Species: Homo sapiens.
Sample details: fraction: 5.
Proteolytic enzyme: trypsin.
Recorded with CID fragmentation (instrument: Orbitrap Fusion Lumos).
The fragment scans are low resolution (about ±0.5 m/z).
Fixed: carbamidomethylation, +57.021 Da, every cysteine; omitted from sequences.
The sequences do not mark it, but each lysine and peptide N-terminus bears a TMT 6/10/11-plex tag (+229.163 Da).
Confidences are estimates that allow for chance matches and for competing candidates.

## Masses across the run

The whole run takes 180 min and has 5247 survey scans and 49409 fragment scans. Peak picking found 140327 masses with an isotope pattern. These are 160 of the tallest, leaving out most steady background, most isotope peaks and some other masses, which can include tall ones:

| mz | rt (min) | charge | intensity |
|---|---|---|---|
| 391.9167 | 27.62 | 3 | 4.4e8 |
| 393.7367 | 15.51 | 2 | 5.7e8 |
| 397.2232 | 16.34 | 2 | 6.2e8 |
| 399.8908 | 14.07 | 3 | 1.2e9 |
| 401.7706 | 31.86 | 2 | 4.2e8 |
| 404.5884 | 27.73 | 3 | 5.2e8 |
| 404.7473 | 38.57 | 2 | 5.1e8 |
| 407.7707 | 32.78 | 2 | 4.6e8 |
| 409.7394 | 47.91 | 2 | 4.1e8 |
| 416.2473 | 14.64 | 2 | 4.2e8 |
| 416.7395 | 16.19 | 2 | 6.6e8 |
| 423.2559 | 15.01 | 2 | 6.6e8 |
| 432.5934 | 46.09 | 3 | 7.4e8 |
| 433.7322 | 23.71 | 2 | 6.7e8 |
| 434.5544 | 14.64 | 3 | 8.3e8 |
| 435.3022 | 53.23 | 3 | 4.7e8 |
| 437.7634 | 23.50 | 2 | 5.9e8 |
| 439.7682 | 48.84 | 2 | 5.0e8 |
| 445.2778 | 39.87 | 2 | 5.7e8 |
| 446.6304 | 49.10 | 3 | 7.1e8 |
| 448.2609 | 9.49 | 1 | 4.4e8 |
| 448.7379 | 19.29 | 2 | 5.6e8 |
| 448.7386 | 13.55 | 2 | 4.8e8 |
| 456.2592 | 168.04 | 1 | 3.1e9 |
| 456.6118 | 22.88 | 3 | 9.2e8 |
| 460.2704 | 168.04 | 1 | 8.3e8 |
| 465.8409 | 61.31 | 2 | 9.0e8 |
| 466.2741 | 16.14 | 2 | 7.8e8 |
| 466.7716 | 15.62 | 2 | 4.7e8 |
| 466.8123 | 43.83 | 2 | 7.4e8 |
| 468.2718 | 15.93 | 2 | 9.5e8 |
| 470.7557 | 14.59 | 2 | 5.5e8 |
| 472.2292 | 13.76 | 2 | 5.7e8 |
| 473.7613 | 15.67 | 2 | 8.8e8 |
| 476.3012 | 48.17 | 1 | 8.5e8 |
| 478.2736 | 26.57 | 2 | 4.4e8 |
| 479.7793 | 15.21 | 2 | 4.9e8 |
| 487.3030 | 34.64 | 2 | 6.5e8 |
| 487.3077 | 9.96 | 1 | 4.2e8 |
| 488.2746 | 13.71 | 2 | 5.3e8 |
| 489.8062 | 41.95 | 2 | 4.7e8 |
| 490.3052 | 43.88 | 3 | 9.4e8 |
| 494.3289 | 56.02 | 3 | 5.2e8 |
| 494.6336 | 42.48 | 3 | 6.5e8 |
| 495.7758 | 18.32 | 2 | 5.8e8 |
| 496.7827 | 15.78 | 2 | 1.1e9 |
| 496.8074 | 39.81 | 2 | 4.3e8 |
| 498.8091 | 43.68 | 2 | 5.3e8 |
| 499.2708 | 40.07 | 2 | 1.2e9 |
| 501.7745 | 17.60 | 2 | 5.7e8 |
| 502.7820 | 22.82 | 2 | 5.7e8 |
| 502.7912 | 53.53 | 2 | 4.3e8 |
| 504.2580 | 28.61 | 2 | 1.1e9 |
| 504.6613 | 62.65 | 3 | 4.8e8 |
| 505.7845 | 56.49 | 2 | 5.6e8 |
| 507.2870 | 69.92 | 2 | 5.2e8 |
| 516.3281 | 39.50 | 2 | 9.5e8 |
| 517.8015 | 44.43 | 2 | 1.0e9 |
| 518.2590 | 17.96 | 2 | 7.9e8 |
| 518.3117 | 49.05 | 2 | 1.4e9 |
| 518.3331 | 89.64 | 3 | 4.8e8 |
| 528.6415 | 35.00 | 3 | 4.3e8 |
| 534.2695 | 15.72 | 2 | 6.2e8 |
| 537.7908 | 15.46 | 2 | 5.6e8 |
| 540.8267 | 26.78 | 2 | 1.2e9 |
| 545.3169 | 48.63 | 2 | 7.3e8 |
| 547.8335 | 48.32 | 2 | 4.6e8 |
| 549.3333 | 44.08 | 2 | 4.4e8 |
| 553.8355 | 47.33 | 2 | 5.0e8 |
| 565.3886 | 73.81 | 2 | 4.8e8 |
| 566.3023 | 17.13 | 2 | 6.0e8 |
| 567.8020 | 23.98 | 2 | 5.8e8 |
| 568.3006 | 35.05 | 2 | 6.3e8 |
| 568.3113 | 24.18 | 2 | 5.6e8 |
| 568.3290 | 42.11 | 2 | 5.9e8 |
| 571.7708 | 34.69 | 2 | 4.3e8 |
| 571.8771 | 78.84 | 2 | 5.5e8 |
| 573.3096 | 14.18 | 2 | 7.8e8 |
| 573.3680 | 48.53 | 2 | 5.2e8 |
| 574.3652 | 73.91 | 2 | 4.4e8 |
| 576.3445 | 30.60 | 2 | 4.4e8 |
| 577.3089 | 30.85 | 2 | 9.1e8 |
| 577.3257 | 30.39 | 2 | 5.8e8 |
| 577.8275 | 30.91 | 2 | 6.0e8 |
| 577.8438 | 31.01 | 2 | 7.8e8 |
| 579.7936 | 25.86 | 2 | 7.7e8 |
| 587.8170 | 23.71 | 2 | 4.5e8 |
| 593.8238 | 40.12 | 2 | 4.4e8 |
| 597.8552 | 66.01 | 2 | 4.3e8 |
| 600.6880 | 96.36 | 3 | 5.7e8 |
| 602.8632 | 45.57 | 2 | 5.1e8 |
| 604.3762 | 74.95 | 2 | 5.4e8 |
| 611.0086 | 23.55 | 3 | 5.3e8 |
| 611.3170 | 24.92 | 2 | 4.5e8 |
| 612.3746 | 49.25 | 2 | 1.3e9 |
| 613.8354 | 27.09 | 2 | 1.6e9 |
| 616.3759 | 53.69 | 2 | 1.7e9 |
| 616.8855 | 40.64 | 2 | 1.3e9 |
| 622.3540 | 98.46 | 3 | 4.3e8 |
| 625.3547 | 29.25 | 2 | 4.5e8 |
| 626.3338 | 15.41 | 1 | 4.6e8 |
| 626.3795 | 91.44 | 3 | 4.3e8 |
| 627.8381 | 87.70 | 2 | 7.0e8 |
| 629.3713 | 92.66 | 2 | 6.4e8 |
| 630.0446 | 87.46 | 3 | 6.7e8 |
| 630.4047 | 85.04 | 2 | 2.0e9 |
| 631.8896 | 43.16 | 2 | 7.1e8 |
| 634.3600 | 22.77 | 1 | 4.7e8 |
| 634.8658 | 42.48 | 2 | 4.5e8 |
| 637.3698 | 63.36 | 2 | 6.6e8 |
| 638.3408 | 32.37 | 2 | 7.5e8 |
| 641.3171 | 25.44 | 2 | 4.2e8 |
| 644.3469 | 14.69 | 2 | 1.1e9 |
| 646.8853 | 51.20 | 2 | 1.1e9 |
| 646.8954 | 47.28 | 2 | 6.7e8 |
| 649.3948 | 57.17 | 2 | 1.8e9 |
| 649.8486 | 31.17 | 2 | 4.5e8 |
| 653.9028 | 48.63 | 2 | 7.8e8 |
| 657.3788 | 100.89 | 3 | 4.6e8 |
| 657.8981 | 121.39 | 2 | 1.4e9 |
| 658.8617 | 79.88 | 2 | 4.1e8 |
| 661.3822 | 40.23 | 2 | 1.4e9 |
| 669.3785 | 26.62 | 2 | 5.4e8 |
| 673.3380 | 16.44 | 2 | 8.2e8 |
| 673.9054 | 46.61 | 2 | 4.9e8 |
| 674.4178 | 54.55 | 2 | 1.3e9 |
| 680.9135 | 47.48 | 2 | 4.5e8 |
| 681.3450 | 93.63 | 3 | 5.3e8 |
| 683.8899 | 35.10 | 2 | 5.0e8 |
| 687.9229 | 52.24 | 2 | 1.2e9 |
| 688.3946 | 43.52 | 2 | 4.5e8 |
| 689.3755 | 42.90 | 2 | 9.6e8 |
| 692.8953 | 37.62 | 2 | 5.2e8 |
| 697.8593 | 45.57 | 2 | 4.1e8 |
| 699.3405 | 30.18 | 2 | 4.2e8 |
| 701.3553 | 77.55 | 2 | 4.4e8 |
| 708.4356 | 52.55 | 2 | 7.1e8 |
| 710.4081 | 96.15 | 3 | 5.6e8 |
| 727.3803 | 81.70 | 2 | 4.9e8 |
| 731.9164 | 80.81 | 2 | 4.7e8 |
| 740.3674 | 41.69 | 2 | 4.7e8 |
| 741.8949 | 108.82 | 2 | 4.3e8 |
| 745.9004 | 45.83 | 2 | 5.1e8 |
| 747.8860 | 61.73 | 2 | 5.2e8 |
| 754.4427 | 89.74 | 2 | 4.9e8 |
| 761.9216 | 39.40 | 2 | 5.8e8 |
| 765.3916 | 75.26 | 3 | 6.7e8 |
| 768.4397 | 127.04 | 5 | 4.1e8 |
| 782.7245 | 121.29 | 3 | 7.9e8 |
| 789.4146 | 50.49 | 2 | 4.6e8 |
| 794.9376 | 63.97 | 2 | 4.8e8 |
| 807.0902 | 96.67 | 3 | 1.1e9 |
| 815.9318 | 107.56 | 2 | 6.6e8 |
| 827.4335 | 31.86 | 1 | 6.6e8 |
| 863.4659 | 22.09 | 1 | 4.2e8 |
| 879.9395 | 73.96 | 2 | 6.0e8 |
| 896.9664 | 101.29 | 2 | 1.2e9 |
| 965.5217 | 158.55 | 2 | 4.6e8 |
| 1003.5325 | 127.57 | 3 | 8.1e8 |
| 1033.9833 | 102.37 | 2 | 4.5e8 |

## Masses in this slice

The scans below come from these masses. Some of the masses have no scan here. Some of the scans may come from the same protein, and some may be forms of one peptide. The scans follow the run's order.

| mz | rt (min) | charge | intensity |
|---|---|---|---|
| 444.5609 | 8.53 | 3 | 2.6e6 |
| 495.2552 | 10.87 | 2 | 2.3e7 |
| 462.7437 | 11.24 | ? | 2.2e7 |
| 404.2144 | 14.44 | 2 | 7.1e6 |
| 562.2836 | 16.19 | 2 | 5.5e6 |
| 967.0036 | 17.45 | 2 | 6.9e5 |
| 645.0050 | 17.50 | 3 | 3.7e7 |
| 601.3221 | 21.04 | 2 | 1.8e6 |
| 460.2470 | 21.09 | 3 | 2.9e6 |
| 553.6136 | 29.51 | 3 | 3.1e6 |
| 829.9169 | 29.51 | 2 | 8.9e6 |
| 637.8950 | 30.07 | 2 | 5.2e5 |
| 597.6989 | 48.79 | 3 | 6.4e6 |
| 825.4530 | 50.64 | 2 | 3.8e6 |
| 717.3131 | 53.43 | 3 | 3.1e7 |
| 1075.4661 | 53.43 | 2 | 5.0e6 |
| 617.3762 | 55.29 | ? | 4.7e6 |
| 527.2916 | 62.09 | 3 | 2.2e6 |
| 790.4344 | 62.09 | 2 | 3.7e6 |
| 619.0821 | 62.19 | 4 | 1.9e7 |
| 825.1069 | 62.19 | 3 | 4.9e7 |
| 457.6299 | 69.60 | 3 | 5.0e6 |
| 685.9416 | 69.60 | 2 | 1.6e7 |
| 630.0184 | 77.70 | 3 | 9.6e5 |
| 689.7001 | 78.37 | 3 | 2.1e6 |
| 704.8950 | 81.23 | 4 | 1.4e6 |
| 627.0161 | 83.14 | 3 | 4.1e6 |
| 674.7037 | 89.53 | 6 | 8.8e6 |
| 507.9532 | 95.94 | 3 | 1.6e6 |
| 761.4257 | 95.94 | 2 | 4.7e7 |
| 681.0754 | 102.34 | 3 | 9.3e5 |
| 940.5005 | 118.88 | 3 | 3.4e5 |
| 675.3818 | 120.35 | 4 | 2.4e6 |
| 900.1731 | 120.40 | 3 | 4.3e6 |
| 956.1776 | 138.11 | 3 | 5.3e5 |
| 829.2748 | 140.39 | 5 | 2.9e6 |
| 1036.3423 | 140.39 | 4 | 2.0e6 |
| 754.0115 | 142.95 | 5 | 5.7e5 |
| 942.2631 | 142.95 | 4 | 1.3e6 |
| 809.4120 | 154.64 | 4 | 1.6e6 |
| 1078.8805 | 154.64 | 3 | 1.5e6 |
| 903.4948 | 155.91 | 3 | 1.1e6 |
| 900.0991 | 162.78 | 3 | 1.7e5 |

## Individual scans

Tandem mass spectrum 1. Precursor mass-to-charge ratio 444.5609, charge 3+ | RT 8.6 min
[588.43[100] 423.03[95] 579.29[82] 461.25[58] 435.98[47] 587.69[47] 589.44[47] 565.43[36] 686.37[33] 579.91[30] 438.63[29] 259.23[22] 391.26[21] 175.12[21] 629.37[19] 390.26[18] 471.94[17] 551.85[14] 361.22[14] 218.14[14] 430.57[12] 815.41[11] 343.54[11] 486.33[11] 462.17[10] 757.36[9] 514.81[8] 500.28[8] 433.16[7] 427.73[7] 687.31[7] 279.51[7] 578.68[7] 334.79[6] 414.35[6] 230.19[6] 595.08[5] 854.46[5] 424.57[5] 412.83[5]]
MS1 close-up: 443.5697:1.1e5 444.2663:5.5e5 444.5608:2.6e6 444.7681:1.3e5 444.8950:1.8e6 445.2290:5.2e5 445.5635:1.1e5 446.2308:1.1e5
Annotated peaks:
175.12 → y1
361.22 → y3
435.98 → y8++
471.94 → y9++
390.26 → b1
461.25 → b2
629.37 → b4
686.37 → b5
815.41 → b6
486.33 → b7++
514.81 → b8++
579.29 → b9++
500.28 → y4-NH3
757.36 → y7-NH3
854.46 → y8-NH3
334.79 → b5-H2O++
433.16 → a2
259.23 → y4++ or y7+++
438.63 → p-H2O+++
462.17 → b2 iso1
687.31 → b5 iso1
Interpretation: CAPAGERGER
Match confidence: very high
From: MAP7 domain-containing protein 1 (MAP7D1, Q3KQU3)

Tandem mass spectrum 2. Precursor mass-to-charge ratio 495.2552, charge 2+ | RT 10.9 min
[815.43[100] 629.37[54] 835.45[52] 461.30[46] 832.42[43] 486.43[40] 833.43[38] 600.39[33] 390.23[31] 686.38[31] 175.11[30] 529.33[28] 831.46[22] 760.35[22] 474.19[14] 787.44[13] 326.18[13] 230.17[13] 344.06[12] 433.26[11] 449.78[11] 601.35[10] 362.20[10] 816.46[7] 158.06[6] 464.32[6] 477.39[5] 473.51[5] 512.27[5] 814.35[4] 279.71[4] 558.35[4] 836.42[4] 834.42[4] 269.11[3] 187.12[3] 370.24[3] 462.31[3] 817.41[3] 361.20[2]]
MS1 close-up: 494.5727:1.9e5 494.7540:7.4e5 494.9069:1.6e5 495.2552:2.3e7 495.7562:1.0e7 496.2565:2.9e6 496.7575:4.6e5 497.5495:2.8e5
Relative to scan 1, the neutral mass is about 342.17 Da lighter. The peaks in common include that scan's b1, b2, b4, b5, b6, y1 and y3.
Annotated peaks:
175.11 → y1
361.20 → y3
529.33 → y5
600.39 → y6
390.23 → b1
461.30 → b2
558.35 → b3
629.37 → b4
686.38 → b5
815.43 → b6
158.06 → y1-NH3
512.27 → y5-NH3
362.20 → a1
433.26 → a2
787.44 → a6
486.43 → p-H2O++
462.31 → b2 iso1
601.35 → y6 iso1
816.46 → b6 iso1
Interpretation: CAPAGER
Match confidence: very high
From: MAP7 domain-containing protein 1 (MAP7D1, Q3KQU3)

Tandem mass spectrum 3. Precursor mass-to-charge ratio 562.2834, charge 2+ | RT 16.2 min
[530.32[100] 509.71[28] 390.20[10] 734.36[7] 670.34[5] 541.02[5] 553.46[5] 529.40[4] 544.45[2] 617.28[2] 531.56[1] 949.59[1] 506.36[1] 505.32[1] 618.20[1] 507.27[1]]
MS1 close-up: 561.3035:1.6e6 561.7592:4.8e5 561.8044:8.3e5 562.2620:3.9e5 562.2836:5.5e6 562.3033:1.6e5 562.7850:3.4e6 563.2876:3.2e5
Annotated peaks:
390.20 → y3
734.36 → b4
553.46 → p-H2O++
Interpretation: M(ox)LEDSQR
Match confidence: high
From: Pyridoxal-dependent decarboxylase domain-containing protein 1 (PDXDC1, Q6P996) (or a close relative)

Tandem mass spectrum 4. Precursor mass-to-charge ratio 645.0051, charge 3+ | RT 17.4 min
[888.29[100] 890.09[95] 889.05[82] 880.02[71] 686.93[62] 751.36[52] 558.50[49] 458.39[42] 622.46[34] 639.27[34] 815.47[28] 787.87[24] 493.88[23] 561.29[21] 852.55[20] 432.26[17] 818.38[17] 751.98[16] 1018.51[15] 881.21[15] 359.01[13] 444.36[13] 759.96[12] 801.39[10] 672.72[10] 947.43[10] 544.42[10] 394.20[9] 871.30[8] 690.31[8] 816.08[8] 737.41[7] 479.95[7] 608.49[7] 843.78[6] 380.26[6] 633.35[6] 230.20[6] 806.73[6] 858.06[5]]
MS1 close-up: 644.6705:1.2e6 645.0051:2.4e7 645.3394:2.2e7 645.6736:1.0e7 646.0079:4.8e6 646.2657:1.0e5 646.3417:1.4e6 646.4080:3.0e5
Annotated peaks:
432.26 → y3
561.29 → y4
690.31 → y5
818.38 → y6
947.43 → y7
1018.51 → y8
787.87 → y11++
359.01 → b2++
394.20 → b3++
458.39 → b4++
493.88 → b5++
558.50 → b6++
622.46 → b7++
686.93 → b8++
751.36 → b9++
815.47 → b10++
880.02 → b11++
801.39 → y6-NH3
639.27 → p-H2O+++
Interpretation: EKAQAEQEEQER
Match confidence: very high
From: MAP7 domain-containing protein 1 (MAP7D1, Q3KQU3)

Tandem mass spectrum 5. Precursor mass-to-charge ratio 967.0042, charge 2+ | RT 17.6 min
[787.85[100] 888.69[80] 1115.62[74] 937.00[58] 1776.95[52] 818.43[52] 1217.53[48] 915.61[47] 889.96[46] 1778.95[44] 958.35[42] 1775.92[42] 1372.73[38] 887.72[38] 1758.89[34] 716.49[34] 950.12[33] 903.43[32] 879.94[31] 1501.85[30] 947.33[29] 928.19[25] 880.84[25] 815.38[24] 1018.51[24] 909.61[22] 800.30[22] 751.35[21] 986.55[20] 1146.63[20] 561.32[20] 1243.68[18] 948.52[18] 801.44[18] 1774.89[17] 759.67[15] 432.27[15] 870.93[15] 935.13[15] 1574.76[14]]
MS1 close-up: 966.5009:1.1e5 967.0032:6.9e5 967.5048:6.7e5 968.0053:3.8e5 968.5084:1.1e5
Same neutral mass as scan 4, at another charge and at about the same time. The peaks in common include scan 4's b10++, b11++, y3, y4, y6, y7, y8 and y11++.
Annotated peaks:
432.27 → y3
561.32 → y4
818.43 → y6
947.33 → y7
1018.51 → y8
1146.63 → y9
1217.53 → y10
1574.76 → y11
787.85 → y11++
716.49 → b2
915.61 → b4
986.55 → b5
1115.62 → b6
1243.68 → b7
1372.73 → b8
1501.85 → b9
751.35 → b9++
815.38 → b10++
1758.89 → b11
879.94 → b11++
800.30 → y6-H2O
870.93 → b11-H2O++
759.67 → a3
958.35 → p-H2O++
948.52 → y7 iso1
Interpretation: EKAQAEQEEQER
Match confidence: very high
From: MAP7 domain-containing protein 1 (MAP7D1, Q3KQU3)

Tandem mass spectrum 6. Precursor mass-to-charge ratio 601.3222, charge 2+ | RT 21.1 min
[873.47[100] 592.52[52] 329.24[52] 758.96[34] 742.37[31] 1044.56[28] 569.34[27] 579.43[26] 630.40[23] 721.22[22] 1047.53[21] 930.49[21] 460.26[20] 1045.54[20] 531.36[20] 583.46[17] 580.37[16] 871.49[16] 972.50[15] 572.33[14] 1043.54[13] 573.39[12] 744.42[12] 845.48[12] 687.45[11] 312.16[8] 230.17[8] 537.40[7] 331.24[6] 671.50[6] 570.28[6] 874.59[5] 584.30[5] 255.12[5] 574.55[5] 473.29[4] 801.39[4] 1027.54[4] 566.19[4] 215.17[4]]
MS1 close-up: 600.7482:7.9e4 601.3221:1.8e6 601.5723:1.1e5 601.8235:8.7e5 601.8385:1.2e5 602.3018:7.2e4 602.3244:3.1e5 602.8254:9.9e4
Annotated peaks:
329.24 → y3
572.33 → y6
671.50 → y7
742.37 → y8
871.49 → y9
331.24 → b1
460.26 → b2
531.36 → b3
630.40 → b4
687.45 → b5
744.42 → b6
873.47 → b7
930.49 → b8
1027.54 → b9
255.12 → y2-NH3
312.16 → y3-NH3
845.48 → a7
592.52 → p-H2O++
874.59 → b7 iso1
Interpretation: TEAVGGEGPR
Match confidence: very high
From: Protein spire homolog 1 (SPIRE1, Q08AE8)

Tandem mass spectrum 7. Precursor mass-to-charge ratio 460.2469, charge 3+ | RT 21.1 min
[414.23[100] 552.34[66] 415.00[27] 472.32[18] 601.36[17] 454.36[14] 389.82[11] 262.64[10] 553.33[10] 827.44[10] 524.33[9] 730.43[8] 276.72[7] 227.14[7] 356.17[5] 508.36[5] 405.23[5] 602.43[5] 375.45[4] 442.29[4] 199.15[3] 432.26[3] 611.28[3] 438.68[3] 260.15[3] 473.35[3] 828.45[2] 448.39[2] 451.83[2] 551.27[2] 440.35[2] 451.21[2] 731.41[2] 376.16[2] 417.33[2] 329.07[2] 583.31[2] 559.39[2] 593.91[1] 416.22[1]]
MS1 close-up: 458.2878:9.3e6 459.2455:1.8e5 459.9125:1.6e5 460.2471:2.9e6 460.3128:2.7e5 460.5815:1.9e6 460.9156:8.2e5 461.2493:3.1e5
Annotated peaks:
472.32 → y4
601.36 → y5
730.43 → y6
827.44 → y7
414.23 → y7++
552.34 → b4
276.72 → b4++
389.82 → b6++
405.23 → y7-H2O++
524.33 → a4
473.35 → y4 iso1
553.33 → b4 iso1
602.43 → y5 iso1
731.41 → y6 iso1
828.45 → y7 iso1
Interpretation: AGGHPEEPLSR
Match confidence: very high
From: Calcineurin-binding protein cabin-1 (CABIN1, Q9Y6J0)

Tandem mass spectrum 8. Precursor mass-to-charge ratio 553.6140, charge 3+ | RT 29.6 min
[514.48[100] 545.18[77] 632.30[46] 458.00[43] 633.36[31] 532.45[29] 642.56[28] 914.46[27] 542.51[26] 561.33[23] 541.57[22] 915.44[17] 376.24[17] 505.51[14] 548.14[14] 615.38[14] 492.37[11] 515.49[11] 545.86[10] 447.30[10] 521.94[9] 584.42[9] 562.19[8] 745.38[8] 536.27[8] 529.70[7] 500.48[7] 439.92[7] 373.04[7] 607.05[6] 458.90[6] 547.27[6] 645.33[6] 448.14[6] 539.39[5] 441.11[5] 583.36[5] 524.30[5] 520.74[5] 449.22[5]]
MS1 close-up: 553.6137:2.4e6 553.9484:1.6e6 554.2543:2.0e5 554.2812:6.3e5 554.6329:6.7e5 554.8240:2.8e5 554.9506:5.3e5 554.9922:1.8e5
Annotated peaks:
376.24 → y3
447.30 → y4
561.33 → y5
632.30 → y6
745.38 → y7
545.18 → y10++
914.46 → b6
458.00 → b6++
514.48 → b7++
607.05 → b9++
642.56 → b10++
536.27 → y10-H2O++
505.51 → b7-H2O++
562.19 → y5 iso1
915.44 → b6 iso1
Interpretation: PNETNEIANANSR
Match confidence: very high
From: Large ribosomal subunit protein eL19 (RPL19, P84098)

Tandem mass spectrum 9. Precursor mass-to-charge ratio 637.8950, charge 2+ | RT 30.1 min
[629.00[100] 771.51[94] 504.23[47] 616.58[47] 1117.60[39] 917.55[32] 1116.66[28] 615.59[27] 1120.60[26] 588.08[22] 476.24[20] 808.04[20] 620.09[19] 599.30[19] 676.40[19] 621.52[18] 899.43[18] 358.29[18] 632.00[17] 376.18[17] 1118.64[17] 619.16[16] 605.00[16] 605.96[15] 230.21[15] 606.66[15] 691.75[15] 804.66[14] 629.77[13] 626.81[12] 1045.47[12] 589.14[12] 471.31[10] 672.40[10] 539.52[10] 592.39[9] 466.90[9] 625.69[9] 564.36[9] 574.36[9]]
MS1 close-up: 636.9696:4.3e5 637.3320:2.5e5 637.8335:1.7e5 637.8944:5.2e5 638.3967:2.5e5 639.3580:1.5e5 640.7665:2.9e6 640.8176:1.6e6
Annotated peaks:
376.18 → y1
676.40 → y4
917.55 → y6
471.31 → b2
599.30 → b3
899.43 → b6
672.40 → a4
358.29 → b1 or y1-H2O
629.00 → p-H2O++
Interpretation: QLQTQAK
Match confidence: high
From: Centrosomal protein of 89 kDa (CEP89, Q96ST8)

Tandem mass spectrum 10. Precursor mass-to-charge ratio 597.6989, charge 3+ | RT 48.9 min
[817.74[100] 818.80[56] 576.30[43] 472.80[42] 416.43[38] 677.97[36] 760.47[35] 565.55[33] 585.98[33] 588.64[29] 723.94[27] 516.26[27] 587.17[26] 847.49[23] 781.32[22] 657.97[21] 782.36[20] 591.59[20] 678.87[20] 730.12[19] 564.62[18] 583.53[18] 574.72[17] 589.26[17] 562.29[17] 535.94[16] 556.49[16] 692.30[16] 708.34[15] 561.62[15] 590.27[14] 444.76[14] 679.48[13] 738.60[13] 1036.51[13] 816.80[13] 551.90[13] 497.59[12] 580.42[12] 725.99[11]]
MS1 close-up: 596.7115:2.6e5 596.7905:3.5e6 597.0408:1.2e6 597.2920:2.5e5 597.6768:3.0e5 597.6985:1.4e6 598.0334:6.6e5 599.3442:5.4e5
Annotated peaks:
576.30 → y3
760.47 → y5
847.49 → y6
723.94 → y9++
416.43 → b3++
472.80 → b4++
516.26 → b5++
657.97 → b8++
708.34 → b9++
Interpretation: DKEISPSVTK
Match confidence: very high
From: RING1 and YY1-binding protein (RYBP, Q8N488)

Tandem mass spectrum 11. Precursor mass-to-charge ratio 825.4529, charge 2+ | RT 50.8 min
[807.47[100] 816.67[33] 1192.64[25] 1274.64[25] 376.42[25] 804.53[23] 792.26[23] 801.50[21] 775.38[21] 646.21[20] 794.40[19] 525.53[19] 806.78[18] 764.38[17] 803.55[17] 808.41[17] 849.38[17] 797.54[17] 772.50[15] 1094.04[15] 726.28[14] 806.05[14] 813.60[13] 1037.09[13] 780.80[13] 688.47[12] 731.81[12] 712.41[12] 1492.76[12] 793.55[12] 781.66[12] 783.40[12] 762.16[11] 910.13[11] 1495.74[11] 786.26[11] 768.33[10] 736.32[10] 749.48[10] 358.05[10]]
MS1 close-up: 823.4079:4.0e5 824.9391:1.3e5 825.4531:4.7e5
Annotated peaks:
376.42 → y1
849.38 → y5
1192.64 → y8
688.47 → b4
801.50 → b5
1274.64 → b9
783.40 → b5-H2O
816.67 → p-H2O++
Interpretation: EVTELSQEEK
Match confidence: very high
From: Transcription factor E2F3 (E2F3, O00716)

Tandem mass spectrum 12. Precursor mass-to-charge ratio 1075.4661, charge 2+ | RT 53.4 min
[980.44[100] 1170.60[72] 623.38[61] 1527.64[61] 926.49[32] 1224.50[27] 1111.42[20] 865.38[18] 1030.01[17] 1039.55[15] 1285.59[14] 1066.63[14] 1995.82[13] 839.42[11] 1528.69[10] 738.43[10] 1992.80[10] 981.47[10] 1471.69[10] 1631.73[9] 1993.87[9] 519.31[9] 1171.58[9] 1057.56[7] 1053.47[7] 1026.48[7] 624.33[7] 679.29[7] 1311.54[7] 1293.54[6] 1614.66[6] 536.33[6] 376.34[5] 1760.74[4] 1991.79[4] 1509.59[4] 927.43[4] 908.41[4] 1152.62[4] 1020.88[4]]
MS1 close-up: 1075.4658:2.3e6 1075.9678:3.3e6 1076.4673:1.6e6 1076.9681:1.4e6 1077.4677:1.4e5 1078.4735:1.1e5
Annotated peaks:
376.34 → y1
536.33 → y2
623.38 → y3
738.43 → y4
839.42 → y5
926.49 → y6
1039.55 → y7
1170.60 → y8
1285.59 → y9
1471.69 → y11
1631.73 → y12
1760.74 → y13
519.31 → b2
679.29 → b3
865.38 → b5
980.44 → b6
1111.42 → b7
1224.50 → b8
1311.54 → b9
1527.64 → b11
908.41 → y6-H2O
1152.62 → y8-H2O
1293.54 → b9-H2O
1509.59 → b11-H2O
1066.63 → p-H2O++
624.33 → y3 iso1
927.43 → y6 iso1
981.47 → b6 iso1
1171.58 → y8 iso1
1528.69 → b11 iso1
Interpretation: CECGEDMLSTDSCK
Match confidence: very high
From: Integrin beta-6 (ITGB6, P18564)

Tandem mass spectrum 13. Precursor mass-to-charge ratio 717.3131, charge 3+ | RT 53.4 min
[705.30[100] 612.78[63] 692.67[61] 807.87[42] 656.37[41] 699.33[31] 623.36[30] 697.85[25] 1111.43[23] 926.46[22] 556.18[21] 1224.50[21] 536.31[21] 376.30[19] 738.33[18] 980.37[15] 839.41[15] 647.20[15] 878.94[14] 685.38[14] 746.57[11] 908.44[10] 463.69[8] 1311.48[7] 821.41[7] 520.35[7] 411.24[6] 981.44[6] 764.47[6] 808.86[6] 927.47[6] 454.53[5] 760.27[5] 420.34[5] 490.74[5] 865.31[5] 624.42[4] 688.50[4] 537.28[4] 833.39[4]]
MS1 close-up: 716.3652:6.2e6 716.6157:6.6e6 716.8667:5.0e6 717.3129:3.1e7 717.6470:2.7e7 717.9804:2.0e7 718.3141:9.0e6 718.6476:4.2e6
The same neutral mass as scan 12, in a different charge state and at about the same time. The peaks in common include that scan's b8, b9, y1, y2, y3, y4, y5 and y6.
Annotated peaks:
376.30 → y1
536.31 → y2
623.36 → y3
738.33 → y4
839.41 → y5
420.34 → y5++
926.46 → y6
463.69 → y6++
520.35 → y7++
865.31 → b5
980.37 → b6
490.74 → b6++
1111.43 → b7
556.18 → b7++
1224.50 → b8
612.78 → b8++
1311.48 → b9
656.37 → b9++
764.47 → b11++
807.87 → b12++
821.41 → y5-H2O
908.44 → y6-H2O
647.20 → b9-H2O++
697.85 → b10-H2O++
878.94 → b13-H2O++
537.28 → y2 iso1
624.42 → y3 iso1
927.47 → y6 iso1
981.44 → b6 iso1
Interpretation: CECGEDMLSTDSCK
Match confidence: very high
From: Integrin beta-6 (ITGB6, P18564)

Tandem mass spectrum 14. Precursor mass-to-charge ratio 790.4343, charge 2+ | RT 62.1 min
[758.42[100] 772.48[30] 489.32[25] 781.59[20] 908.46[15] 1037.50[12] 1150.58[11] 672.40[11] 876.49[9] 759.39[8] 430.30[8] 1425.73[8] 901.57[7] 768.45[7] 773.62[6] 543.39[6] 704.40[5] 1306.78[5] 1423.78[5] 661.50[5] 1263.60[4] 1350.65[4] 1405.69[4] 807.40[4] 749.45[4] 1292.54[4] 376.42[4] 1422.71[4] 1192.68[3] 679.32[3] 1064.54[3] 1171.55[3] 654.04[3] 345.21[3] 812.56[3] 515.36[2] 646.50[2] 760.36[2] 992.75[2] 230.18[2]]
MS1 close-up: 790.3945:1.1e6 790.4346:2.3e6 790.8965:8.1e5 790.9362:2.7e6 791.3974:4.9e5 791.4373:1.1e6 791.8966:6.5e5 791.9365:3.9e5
Annotated peaks:
679.32 → y5
807.40 → y6
908.46 → y7
1037.50 → y8
1150.58 → y9
1263.60 → y10
430.30 → b2
543.39 → b3
672.40 → b4
901.57 → b6
1064.54 → b7
1192.68 → b8
1306.78 → b9
1405.69 → b10
515.36 → a3
781.59 → p-H2O++
Interpretation: SLLETQYQNVR
Match confidence: very high
From: N-alpha-acetyltransferase 80 (NAA80, Q93015)

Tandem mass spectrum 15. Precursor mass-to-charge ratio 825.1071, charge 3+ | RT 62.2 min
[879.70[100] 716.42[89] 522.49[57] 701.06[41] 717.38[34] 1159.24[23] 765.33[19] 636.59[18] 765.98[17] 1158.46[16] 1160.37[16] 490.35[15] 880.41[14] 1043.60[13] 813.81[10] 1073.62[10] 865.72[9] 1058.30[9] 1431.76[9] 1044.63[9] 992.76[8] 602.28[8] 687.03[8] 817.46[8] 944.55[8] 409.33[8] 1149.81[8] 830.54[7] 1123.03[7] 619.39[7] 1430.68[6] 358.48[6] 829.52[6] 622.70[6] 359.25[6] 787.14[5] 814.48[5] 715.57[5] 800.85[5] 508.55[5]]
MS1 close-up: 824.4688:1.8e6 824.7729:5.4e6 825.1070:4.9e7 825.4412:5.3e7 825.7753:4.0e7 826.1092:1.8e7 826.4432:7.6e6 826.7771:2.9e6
Annotated peaks:
490.35 → y2
619.39 → y3
716.42 → y4
829.52 → y5
944.55 → y6
1073.62 → y7
1430.68 → y10
1058.30 → y14++
817.46 → b3
409.33 → b3++
1043.60 → b5
522.49 → b5++
636.59 → b7++
701.06 → b8++
765.33 → b9++
879.70 → b11++
992.76 → b13++
813.81 → b10-H2O++
602.28 → y8++ or y3-NH3
717.38 → y4 iso1
1044.63 → b5 iso1
Interpretation: ETKPEPMEEDLPENK
Match confidence: very high
From: Stress-induced-phosphoprotein 1 (STIP1, P31948)

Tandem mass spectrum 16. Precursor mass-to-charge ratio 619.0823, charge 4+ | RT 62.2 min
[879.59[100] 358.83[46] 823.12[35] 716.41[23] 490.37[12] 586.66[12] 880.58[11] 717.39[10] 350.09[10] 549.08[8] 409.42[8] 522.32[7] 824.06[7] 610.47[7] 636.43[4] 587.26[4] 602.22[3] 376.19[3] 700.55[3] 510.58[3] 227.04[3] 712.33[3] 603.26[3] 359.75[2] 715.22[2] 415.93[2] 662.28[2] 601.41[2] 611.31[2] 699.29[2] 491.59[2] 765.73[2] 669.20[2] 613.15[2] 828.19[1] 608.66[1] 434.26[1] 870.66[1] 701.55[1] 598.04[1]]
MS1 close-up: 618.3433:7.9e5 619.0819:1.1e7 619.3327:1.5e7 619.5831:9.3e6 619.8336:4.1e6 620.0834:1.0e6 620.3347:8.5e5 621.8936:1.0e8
The same neutral mass as scan 15, at another charge and at about the same time. Recurring here: scan 15's b3++, b5++, b7++, b11++, y2 and y4.
Annotated peaks:
376.19 → y1
490.37 → y2
716.41 → y4
358.83 → y4++
409.42 → b3++
522.32 → b5++
636.43 → b7++
823.12 → b10++
879.59 → b11++
717.39 → y4 iso1
Interpretation: ETKPEPMEEDLPENK
Match confidence: very high
From: Stress-induced-phosphoprotein 1 (STIP1, P31948)

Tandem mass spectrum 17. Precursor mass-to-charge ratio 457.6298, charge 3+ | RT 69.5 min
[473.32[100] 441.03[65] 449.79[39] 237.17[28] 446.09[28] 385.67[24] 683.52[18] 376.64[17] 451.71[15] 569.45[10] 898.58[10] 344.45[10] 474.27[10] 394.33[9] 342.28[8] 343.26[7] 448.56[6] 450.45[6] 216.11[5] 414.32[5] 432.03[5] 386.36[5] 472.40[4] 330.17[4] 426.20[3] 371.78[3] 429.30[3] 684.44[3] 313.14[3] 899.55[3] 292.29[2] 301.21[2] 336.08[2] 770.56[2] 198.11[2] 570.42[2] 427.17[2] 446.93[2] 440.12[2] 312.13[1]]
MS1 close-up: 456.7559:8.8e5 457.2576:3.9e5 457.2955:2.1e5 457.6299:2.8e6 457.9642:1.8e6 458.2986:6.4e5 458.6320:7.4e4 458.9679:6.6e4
Annotated peaks:
473.32 → y2
237.17 → y2++
301.21 → y3++
344.45 → y4++
569.45 → b3
683.52 → b4
342.28 → b4++
770.56 → b5
385.67 → b5++
898.58 → b6
449.79 → b6++
376.64 → b5-H2O++
441.03 → b6-H2O++
451.71 → p-H2O+++
474.27 → y2 iso1
570.42 → b3 iso1
684.44 → b4 iso1
899.55 → b6 iso1
Interpretation: LLINSQPK
Match confidence: very high
From: NOP protein chaperone 1 (NOPCHAP1, Q8N5I9)

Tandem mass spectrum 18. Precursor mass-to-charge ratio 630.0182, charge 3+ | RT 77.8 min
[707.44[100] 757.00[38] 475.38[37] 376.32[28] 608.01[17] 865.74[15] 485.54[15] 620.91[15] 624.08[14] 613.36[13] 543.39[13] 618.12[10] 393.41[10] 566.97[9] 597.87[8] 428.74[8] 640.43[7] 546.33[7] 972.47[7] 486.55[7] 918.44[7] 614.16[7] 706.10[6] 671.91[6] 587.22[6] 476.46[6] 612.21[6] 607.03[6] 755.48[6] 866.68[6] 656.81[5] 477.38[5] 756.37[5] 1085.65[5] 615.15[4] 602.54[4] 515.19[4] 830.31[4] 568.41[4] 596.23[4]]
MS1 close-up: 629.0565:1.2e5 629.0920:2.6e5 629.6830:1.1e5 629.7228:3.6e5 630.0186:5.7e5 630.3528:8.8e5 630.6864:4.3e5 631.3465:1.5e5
Annotated peaks:
376.32 → y1
475.38 → y2
546.33 → y3
830.31 → b5
972.47 → b7
1085.65 → b8
543.39 → b8++
608.01 → b9++
671.91 → b10++
707.44 → b11++
757.00 → b12++
485.54 → y7-H2O++
624.08 → p-H2O+++
476.46 → y2 iso1
Interpretation: QVDEEAALEQAVK
Match confidence: very high
From: Calcineurin-binding protein cabin-1 (CABIN1, Q9Y6J0)

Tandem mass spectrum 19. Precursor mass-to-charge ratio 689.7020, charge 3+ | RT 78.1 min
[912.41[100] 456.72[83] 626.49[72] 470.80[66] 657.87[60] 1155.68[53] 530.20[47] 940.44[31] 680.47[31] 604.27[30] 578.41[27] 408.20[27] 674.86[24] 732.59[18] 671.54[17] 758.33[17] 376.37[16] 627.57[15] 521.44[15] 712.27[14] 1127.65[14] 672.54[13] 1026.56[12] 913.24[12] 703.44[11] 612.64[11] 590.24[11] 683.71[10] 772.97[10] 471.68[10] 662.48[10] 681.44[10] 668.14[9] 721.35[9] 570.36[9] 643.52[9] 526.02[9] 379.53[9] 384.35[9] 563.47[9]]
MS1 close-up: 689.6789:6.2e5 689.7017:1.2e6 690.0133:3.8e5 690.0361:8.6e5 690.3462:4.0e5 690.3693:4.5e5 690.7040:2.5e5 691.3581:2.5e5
Annotated peaks:
590.24 → y5
758.33 → y7
408.20 → y8++
912.41 → y9
456.72 → y9++
521.44 → y10++
721.35 → y14++
626.49 → b4
1026.56 → b8
1155.68 → b9
578.41 → b9++
712.27 → y14-H2O++
683.71 → p-H2O+++
627.57 → b4 iso1
913.24 → y9 iso1
Interpretation: GLLLPSSEEPGPAQEASR
Match confidence: high
From: Separin (ESPL1, Q14674)

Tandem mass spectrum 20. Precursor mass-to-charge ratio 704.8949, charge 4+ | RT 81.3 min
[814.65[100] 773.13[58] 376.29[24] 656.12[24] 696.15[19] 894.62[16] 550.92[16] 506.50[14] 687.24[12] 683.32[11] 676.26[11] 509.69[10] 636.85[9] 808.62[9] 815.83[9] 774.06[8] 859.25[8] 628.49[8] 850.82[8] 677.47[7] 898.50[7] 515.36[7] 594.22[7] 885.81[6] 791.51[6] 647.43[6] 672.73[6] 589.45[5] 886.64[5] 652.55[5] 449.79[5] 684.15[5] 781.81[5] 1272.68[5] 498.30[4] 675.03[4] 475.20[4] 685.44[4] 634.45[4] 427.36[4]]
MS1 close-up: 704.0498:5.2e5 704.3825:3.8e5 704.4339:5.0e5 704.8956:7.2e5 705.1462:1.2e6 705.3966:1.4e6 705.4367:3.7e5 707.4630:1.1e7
Annotated peaks:
376.29 → y1
475.20 → y2
589.45 → y3
791.51 → y5
1272.68 → y10
636.85 → y10++
859.25 → y12++
894.62 → y13++
634.45 → y14+++
550.92 → b10++
594.22 → b11++
773.13 → b12++
814.65 → b21+++
898.50 → b8-H2O
Interpretation: SPSN(deam)GVGSLASKPVDVASDNVK
Match confidence: moderate
From: Trimeric intracellular cation channel type B (TMEM38B, Q9NVV0), if the peptide is right

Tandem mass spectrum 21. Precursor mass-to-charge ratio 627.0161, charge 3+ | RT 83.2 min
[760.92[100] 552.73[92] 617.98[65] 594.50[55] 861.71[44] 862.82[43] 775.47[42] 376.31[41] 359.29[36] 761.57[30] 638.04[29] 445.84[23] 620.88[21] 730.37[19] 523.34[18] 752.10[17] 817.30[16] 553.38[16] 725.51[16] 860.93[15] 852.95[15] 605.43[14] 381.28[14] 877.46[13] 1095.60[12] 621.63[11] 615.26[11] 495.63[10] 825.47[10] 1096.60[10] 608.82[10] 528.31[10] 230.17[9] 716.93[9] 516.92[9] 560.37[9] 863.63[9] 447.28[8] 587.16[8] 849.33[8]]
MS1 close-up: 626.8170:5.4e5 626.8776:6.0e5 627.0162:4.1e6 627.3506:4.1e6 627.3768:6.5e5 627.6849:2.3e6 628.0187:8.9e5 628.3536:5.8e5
Annotated peaks:
359.29 → y3
605.43 → y5
775.47 → y7
761.57 → b3
381.28 → b3++
552.73 → b6++
638.04 → b8++
760.92 → b10++
852.95 → b12++
587.16 → y5-H2O
594.50 → y11-H2O++
752.10 → b10-H2O++
445.84 → y8++ or b4++
495.63 → y9++ or b5++
Interpretation: SKSEVDGLMDLAR
Match confidence: very high
From: Dehydrodolichyl diphosphate synthase complex subunit DHDDS (DHDDS, Q86SQ9)

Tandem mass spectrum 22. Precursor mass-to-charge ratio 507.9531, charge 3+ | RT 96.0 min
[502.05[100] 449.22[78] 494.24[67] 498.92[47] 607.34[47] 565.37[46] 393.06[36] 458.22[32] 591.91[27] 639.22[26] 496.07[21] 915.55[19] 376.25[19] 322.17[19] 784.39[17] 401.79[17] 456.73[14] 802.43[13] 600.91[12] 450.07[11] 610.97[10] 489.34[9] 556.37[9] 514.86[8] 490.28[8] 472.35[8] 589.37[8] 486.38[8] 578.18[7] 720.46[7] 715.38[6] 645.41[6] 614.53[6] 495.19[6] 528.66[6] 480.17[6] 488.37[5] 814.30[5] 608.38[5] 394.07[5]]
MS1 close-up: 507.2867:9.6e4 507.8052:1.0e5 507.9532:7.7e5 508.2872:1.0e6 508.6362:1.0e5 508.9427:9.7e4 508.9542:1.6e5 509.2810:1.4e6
Annotated peaks:
322.17 → y2
494.24 → y4
607.34 → y5
720.46 → y6
715.38 → b4
802.43 → b5
401.79 → b5++
915.55 → b6
514.86 → b7++
565.37 → b8++
600.91 → b9++
376.25 → y3-NH3
589.37 → y5-H2O
784.39 → b5-H2O
449.22 → b6-H2O++
556.37 → b8-H2O++
591.91 → b9-H2O++
393.06 → y3 or b5-H2O++
458.22 → b6++ or b2
502.05 → p-H2O+++
495.19 → y4 iso1
608.38 → y5 iso1
Interpretation: VEQESLLTAFR
Match confidence: very high
From: Ataxin-10 (ATXN10, Q9UBB4)

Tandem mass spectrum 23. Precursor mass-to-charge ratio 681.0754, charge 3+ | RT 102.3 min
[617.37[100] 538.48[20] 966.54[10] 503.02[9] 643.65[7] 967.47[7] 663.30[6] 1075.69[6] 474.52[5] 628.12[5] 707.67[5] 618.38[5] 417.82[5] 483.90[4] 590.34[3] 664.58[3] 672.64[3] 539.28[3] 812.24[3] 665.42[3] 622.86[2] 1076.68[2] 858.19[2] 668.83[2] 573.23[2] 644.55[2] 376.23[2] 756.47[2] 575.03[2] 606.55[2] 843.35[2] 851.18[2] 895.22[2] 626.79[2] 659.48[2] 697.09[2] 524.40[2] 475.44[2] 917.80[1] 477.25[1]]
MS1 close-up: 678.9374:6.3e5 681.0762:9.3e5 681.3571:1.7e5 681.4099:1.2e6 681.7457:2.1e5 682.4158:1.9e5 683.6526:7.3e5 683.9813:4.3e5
Annotated peaks:
966.54 → y10
483.90 → y10++
417.82 → b6++
503.02 → b8++
1075.69 → b9
538.48 → b9++
643.65 → b11++
707.67 → b13++
590.34 → b4-H2O
967.47 → y10 iso1
1076.68 → b9 iso1
Interpretation: LAHGLLLGAPLAGPGVEAR
Match confidence: high
From: Zinc finger protein ZFPM1 (ZFPM1, Q8IX07)

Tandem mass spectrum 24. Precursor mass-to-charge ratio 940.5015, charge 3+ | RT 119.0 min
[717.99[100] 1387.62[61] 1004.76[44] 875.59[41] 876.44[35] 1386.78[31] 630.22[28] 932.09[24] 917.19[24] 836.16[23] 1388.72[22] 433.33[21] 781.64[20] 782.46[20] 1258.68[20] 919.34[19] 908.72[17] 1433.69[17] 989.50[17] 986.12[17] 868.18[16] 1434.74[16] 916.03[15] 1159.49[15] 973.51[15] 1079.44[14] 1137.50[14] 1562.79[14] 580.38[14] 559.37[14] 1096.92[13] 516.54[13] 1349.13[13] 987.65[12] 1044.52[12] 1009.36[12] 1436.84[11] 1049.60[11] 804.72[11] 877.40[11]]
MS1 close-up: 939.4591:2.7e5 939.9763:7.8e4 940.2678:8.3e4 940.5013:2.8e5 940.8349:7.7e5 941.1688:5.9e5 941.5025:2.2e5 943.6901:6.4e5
Annotated peaks:
433.33 → y2
875.59 → y6
1433.69 → y11
781.64 → y12++
559.37 → b3
1159.49 → b8
580.38 → b8++
1258.68 → b9
1386.78 → b10
1434.74 → y11 iso1
Interpretation: LSEITEEQVQPDAFQPITMGK
Match confidence: high
From: Guanine nucleotide exchange factor subunit RIC1 (RIC1, Q4ADV7)

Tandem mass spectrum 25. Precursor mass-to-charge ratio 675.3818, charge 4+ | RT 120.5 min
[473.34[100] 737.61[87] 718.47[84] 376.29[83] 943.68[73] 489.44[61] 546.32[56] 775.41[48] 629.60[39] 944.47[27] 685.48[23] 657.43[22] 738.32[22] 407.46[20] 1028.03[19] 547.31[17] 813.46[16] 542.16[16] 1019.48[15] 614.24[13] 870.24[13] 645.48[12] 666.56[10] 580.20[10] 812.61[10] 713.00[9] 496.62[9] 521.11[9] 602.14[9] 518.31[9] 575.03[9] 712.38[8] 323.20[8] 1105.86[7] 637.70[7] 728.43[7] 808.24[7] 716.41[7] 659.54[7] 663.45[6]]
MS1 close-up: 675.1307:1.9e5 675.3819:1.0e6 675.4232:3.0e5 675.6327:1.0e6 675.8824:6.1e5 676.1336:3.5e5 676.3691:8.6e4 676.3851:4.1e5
Annotated peaks:
376.29 → y1
489.44 → y2
546.32 → y3
645.48 → y4
323.20 → y4++
716.41 → y5
813.46 → y6
407.46 → y6++
812.61 → b10++
870.24 → b11++
943.68 → b12++
1028.03 → b14++
1105.86 → b16++
547.31 → y3 iso1
Interpretation: VLFMSSEENKDFPAVGLK
Match confidence: very high
From: Glycoprotein-N-acetylgalactosamine 3-beta-galactosyltransferase 1 (C1GALT1, Q9NS00)

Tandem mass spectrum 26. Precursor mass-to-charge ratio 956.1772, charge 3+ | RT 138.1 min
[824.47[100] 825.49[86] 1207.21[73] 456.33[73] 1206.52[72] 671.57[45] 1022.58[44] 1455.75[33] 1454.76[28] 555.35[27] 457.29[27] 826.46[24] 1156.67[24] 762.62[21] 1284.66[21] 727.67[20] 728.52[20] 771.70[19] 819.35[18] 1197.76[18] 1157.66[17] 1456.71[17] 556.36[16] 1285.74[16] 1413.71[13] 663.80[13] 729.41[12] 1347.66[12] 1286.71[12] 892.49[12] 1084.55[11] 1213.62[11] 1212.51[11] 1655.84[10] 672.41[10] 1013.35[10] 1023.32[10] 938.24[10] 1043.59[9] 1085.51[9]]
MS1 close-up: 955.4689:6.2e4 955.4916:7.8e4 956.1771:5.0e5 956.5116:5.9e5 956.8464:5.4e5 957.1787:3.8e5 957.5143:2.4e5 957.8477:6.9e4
Annotated peaks:
456.33 → y4
555.35 → y5
824.47 → y8
1084.55 → y10
1212.51 → y11
663.80 → y12++
1043.59 → b8
1156.67 → b9
1284.66 → b10
671.57 → b11++
1454.76 → b12
771.70 → b13++
892.49 → b15++
1206.52 → b21++
762.62 → b13-H2O++
457.29 → y4 iso1
1085.51 → y10 iso1
1157.66 → b9 iso1
1285.74 → b10 iso1
Interpretation: GSLEIADQLQGLSLQEMPGDVPLAR
Match confidence: very high
From: Separin (ESPL1, Q14674)

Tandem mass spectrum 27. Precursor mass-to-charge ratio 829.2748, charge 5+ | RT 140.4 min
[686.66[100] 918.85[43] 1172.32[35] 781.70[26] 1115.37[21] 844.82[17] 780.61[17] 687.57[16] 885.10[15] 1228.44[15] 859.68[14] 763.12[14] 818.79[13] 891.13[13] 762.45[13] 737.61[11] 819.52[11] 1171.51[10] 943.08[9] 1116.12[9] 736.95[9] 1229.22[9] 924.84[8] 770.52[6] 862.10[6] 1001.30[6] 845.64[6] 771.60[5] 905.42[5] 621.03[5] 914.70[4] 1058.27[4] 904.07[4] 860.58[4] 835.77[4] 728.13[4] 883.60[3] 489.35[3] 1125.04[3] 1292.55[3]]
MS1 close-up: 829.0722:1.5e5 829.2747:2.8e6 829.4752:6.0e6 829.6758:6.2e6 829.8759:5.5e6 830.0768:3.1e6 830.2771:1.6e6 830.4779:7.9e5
Annotated peaks:
489.35 → y2
770.52 → y5
686.66 → y8++
736.95 → y9++
780.61 → y10++
844.82 → y11++
859.68 → b14++
1115.37 → b19++
1171.51 → b20++
1228.44 → b21++
1292.55 → b22++
Interpretation: IVVAGNNEDVSFSRPADLDLIQSTPFKPLALK
Match confidence: high
From: Mitochondrial fission factor (MFF, Q9GZY8)

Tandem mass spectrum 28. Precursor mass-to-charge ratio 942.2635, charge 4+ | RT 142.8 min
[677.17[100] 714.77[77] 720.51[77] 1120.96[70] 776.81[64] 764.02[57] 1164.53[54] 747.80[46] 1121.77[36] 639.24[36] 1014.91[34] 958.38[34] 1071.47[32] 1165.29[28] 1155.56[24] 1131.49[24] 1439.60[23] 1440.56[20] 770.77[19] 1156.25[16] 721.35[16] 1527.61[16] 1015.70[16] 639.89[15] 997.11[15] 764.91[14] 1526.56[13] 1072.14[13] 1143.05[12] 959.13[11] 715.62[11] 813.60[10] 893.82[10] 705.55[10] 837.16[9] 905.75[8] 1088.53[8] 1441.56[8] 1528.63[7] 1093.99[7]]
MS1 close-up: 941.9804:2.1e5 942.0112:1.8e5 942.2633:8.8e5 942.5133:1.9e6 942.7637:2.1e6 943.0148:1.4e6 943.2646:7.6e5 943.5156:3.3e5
Annotated peaks:
1439.60 → y9
720.51 → y9++
1526.56 → y10
764.02 → y10++
813.60 → y11++
837.16 → b12++
893.82 → b13++
958.38 → b14++
639.24 → b14+++
1014.91 → b15++
677.17 → b15+++
1071.47 → b16++
714.77 → b16+++
1120.96 → b17++
747.80 → b17+++
1164.53 → b18++
776.81 → b18+++
1088.53 → b25+++
1440.56 → y9 iso1
1527.61 → y10 iso1
Interpretation: HIIIKPVGLGDALELLVSPECNCDCQK
Match confidence: high
From: Integrin beta-6 (ITGB6, P18564)

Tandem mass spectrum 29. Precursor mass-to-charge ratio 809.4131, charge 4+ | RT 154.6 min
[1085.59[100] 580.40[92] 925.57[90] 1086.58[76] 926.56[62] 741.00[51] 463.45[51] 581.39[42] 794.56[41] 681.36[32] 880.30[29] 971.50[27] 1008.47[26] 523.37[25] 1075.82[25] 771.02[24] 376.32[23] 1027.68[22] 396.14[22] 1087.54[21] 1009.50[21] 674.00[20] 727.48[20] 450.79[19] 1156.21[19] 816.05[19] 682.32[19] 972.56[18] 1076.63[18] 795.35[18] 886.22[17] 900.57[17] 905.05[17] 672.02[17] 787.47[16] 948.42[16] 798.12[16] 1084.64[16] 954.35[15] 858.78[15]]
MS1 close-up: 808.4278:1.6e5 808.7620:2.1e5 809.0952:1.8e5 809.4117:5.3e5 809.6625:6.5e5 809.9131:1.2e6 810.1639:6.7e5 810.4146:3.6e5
Annotated peaks:
376.32 → y1
523.37 → y2
580.40 → y3
727.48 → y4
925.57 → y6
463.45 → y6++
1075.82 → y16++
787.47 → b5
900.57 → b6
450.79 → b6++
971.50 → b7
1085.59 → b8
672.02 → b10++
581.39 → y3 iso1
926.56 → y6 iso1
972.56 → b7 iso1
1086.58 → b8 iso1
Interpretation: TTPEEIANPCSSIPYFCLPTFGFK
Match confidence: high
From: Integrin beta-6 (ITGB6, P18564)

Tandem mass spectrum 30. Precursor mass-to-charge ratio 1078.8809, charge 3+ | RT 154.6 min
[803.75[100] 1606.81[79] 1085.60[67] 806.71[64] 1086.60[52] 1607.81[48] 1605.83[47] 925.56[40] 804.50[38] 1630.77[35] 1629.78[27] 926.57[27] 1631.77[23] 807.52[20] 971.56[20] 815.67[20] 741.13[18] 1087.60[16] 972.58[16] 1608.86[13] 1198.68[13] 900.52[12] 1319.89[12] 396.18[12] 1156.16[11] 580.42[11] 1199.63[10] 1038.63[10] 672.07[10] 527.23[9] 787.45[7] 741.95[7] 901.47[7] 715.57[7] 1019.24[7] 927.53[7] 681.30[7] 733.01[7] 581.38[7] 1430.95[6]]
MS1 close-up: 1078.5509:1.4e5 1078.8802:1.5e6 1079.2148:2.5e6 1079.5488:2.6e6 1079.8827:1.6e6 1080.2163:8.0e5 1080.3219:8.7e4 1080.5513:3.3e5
The same neutral mass as scan 29, at another charge and at about the same time. Recurring here: scan 29's b5, b6, b7, b8, b10++, y3 and y6.
Annotated peaks:
580.42 → y3
925.56 → y6
1038.63 → y7
1198.68 → y8
1605.83 → y11
803.75 → y11++
787.45 → b5
900.52 → b6
971.56 → b7
1085.60 → b8
672.07 → b10++
715.57 → b11++
1629.78 → b13
815.67 → b13++
1019.24 → b16++
806.71 → b13-H2O++
901.47 → b6 iso1
926.57 → y6 iso1
972.58 → b7 iso1
1086.60 → b8 iso1
1199.63 → y8 iso1
Interpretation: TTPEEIANPCSSIPYFCLPTFGFK
Match confidence: high
From: Integrin beta-6 (ITGB6, P18564)

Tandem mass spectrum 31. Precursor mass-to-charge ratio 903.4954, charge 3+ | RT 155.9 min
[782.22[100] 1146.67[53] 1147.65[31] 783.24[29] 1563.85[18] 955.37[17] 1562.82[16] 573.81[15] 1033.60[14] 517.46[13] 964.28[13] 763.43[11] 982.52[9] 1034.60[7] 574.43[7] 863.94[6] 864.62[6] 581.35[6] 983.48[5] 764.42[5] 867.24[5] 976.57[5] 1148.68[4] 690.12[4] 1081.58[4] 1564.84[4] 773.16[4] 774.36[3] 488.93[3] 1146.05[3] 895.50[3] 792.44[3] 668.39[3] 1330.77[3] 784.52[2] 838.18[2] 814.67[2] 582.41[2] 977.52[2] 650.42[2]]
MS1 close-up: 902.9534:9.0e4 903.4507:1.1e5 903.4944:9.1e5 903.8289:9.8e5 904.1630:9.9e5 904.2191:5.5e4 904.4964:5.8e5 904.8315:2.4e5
Annotated peaks:
895.50 → y7
982.52 → y8
1081.58 → y9
690.12 → y12++
1562.82 → y14
782.22 → y14++
867.24 → y16++
792.44 → b6
976.57 → b8
1033.60 → b9
1146.67 → b10
573.81 → b10++
1330.77 → b12
814.67 → b15++
863.94 → b16++
964.28 → b18++
581.35 → y4-NH3
668.39 → y5-NH3
955.37 → b18-H2O++
517.46 → b3 or b9++
582.41 → y4-NH3 iso1
977.52 → b8 iso1
983.48 → y8 iso1
1034.60 → b9 iso1
1147.65 → b10 iso1
1563.85 → y14 iso1
Interpretation: LSSTSSLAGIPSPSLVSLPSFFER
Match confidence: high
From: Protein ECT2 (ECT2, Q9H8V3)

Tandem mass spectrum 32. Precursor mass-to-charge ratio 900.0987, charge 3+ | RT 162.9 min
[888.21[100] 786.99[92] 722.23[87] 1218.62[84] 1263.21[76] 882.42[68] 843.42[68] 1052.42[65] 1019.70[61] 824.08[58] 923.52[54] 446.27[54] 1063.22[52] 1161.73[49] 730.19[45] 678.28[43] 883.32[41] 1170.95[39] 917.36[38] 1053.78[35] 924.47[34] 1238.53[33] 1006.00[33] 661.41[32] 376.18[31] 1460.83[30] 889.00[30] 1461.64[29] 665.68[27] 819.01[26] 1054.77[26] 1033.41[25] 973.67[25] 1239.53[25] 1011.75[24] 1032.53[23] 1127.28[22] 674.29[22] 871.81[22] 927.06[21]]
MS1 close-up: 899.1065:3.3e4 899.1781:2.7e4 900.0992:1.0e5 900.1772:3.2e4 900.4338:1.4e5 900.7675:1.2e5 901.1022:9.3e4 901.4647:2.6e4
Annotated peaks:
446.27 → y4
661.41 → y6
923.52 → y8
1052.42 → y9
1238.53 → y10
927.06 → y16++
678.28 → b4
917.36 → b7
1032.53 → b8
674.29 → b11++
824.08 → b13++
888.21 → b14++
1019.70 → b16++
1063.22 → b17++
1127.28 → b18++
665.68 → b11-H2O++ or b11-NH3++
1170.95 → y21++ or b19++
924.47 → y8 iso1
1239.53 → y10 iso1
Interpretation: EGDFPAADLDSLWEDFSQSLAR
Match confidence: high
From: Probable tRNA (uracil-O(2)-)-methyltransferase (TRMT44, Q8IYL2)

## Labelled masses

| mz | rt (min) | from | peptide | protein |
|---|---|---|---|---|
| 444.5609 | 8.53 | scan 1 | CAPAGERGER | MAP7D1 |
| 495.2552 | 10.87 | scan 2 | CAPAGER | MAP7D1 |
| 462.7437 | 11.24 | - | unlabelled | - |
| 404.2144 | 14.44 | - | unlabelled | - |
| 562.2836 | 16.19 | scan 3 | M(ox)LEDSQR | PDXDC1 (or a close relative) |
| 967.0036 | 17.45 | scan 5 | EKAQAEQEEQER | MAP7D1 |
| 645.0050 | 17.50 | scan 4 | EKAQAEQEEQER | MAP7D1 |
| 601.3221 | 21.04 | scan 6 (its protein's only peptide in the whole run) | TEAVGGEGPR | SPIRE1 (rests on one peptide) |
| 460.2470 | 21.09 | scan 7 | AGGHPEEPLSR | CABIN1 |
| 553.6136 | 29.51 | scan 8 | PNETNEIANANSR | RPL19 |
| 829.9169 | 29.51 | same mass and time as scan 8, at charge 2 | PNETNEIANANSR | RPL19 |
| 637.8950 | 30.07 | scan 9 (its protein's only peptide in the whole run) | QLQTQAK | CEP89 (rests on one peptide) |
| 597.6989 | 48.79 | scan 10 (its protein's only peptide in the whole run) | DKEISPSVTK | RYBP (rests on one peptide) |
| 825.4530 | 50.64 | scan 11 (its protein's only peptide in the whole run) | EVTELSQEEK | E2F3 (rests on one peptide) |
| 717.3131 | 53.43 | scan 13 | CECGEDMLSTDSCK | ITGB6 |
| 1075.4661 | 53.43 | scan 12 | CECGEDMLSTDSCK | ITGB6 |
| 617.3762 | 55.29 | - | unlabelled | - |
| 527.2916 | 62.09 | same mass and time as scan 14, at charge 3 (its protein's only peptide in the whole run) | SLLETQYQNVR | NAA80 (rests on one peptide) |
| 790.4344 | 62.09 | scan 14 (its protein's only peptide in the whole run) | SLLETQYQNVR | NAA80 (rests on one peptide) |
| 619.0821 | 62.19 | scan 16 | ETKPEPMEEDLPENK | STIP1 |
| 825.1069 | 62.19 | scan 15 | ETKPEPMEEDLPENK | STIP1 |
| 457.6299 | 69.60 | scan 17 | LLINSQPK | NOPCHAP1 |
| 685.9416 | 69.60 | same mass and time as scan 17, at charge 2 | LLINSQPK | NOPCHAP1 |
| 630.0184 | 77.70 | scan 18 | QVDEEAALEQAVK | CABIN1 |
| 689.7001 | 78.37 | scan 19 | GLLLPSSEEPGPAQEASR | ESPL1 |
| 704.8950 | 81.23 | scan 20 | SPSN(deam)GVGSLASKPVDVASDNVK (uncertain) | TMEM38B, if the peptide is right |
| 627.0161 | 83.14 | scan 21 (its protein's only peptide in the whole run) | SKSEVDGLMDLAR | DHDDS (rests on one peptide) |
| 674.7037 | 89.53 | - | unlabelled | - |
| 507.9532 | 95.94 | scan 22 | VEQESLLTAFR | ATXN10 |
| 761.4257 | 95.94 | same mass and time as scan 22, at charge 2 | VEQESLLTAFR | ATXN10 |
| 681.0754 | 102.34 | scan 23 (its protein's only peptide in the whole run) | LAHGLLLGAPLAGPGVEAR | ZFPM1 (rests on one peptide) |
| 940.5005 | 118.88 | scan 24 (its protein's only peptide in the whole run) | LSEITEEQVQPDAFQPITMGK | RIC1 (rests on one peptide) |
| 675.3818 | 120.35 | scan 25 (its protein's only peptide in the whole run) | VLFMSSEENKDFPAVGLK | C1GALT1 (rests on one peptide) |
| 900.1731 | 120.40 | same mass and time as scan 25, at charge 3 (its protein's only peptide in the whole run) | VLFMSSEENKDFPAVGLK | C1GALT1 (rests on one peptide) |
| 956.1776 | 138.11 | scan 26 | GSLEIADQLQGLSLQEMPGDVPLAR | ESPL1 |
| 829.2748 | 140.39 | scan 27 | IVVAGNNEDVSFSRPADLDLIQSTPFKPLALK | MFF |
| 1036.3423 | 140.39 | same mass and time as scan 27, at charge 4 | IVVAGNNEDVSFSRPADLDLIQSTPFKPLALK | MFF |
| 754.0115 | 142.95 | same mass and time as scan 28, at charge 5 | HIIIKPVGLGDALELLVSPECNCDCQK | ITGB6 |
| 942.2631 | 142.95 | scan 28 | HIIIKPVGLGDALELLVSPECNCDCQK | ITGB6 |
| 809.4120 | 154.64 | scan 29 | TTPEEIANPCSSIPYFCLPTFGFK | ITGB6 |
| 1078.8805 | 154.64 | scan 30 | TTPEEIANPCSSIPYFCLPTFGFK | ITGB6 |
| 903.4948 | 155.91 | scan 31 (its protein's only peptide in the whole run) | LSSTSSLAGIPSPSLVSLPSFFER | ECT2 (rests on one peptide) |
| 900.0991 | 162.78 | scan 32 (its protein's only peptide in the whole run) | EGDFPAADLDSLWEDFSQSLAR | TRMT44 (rests on one peptide) |

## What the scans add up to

- Scans 1, 2, 4 and 5: 3 peptides of MAP7 domain-containing protein 1 (MAP7D1, Q3KQU3). These scans cover residues 382-391 and 660-671 of its 841 residues.
- Scans 7 and 18: 2 peptides of Calcineurin-binding protein cabin-1 (CABIN1, Q9Y6J0). These scans cover residues 1832-1842 and 1894-1906 of its 2220 residues.
- Scans 12, 13, 28, 29 and 30: 3 peptides of Integrin beta-6 (ITGB6, P18564). These scans cover residues 188-211, 432-458 and 490-503 of its 788 residues.
- Scans 19 and 26: 2 peptides of Separin (ESPL1, Q14674). These scans cover residues 1648-1672 and 1804-1821 of its 2120 residues.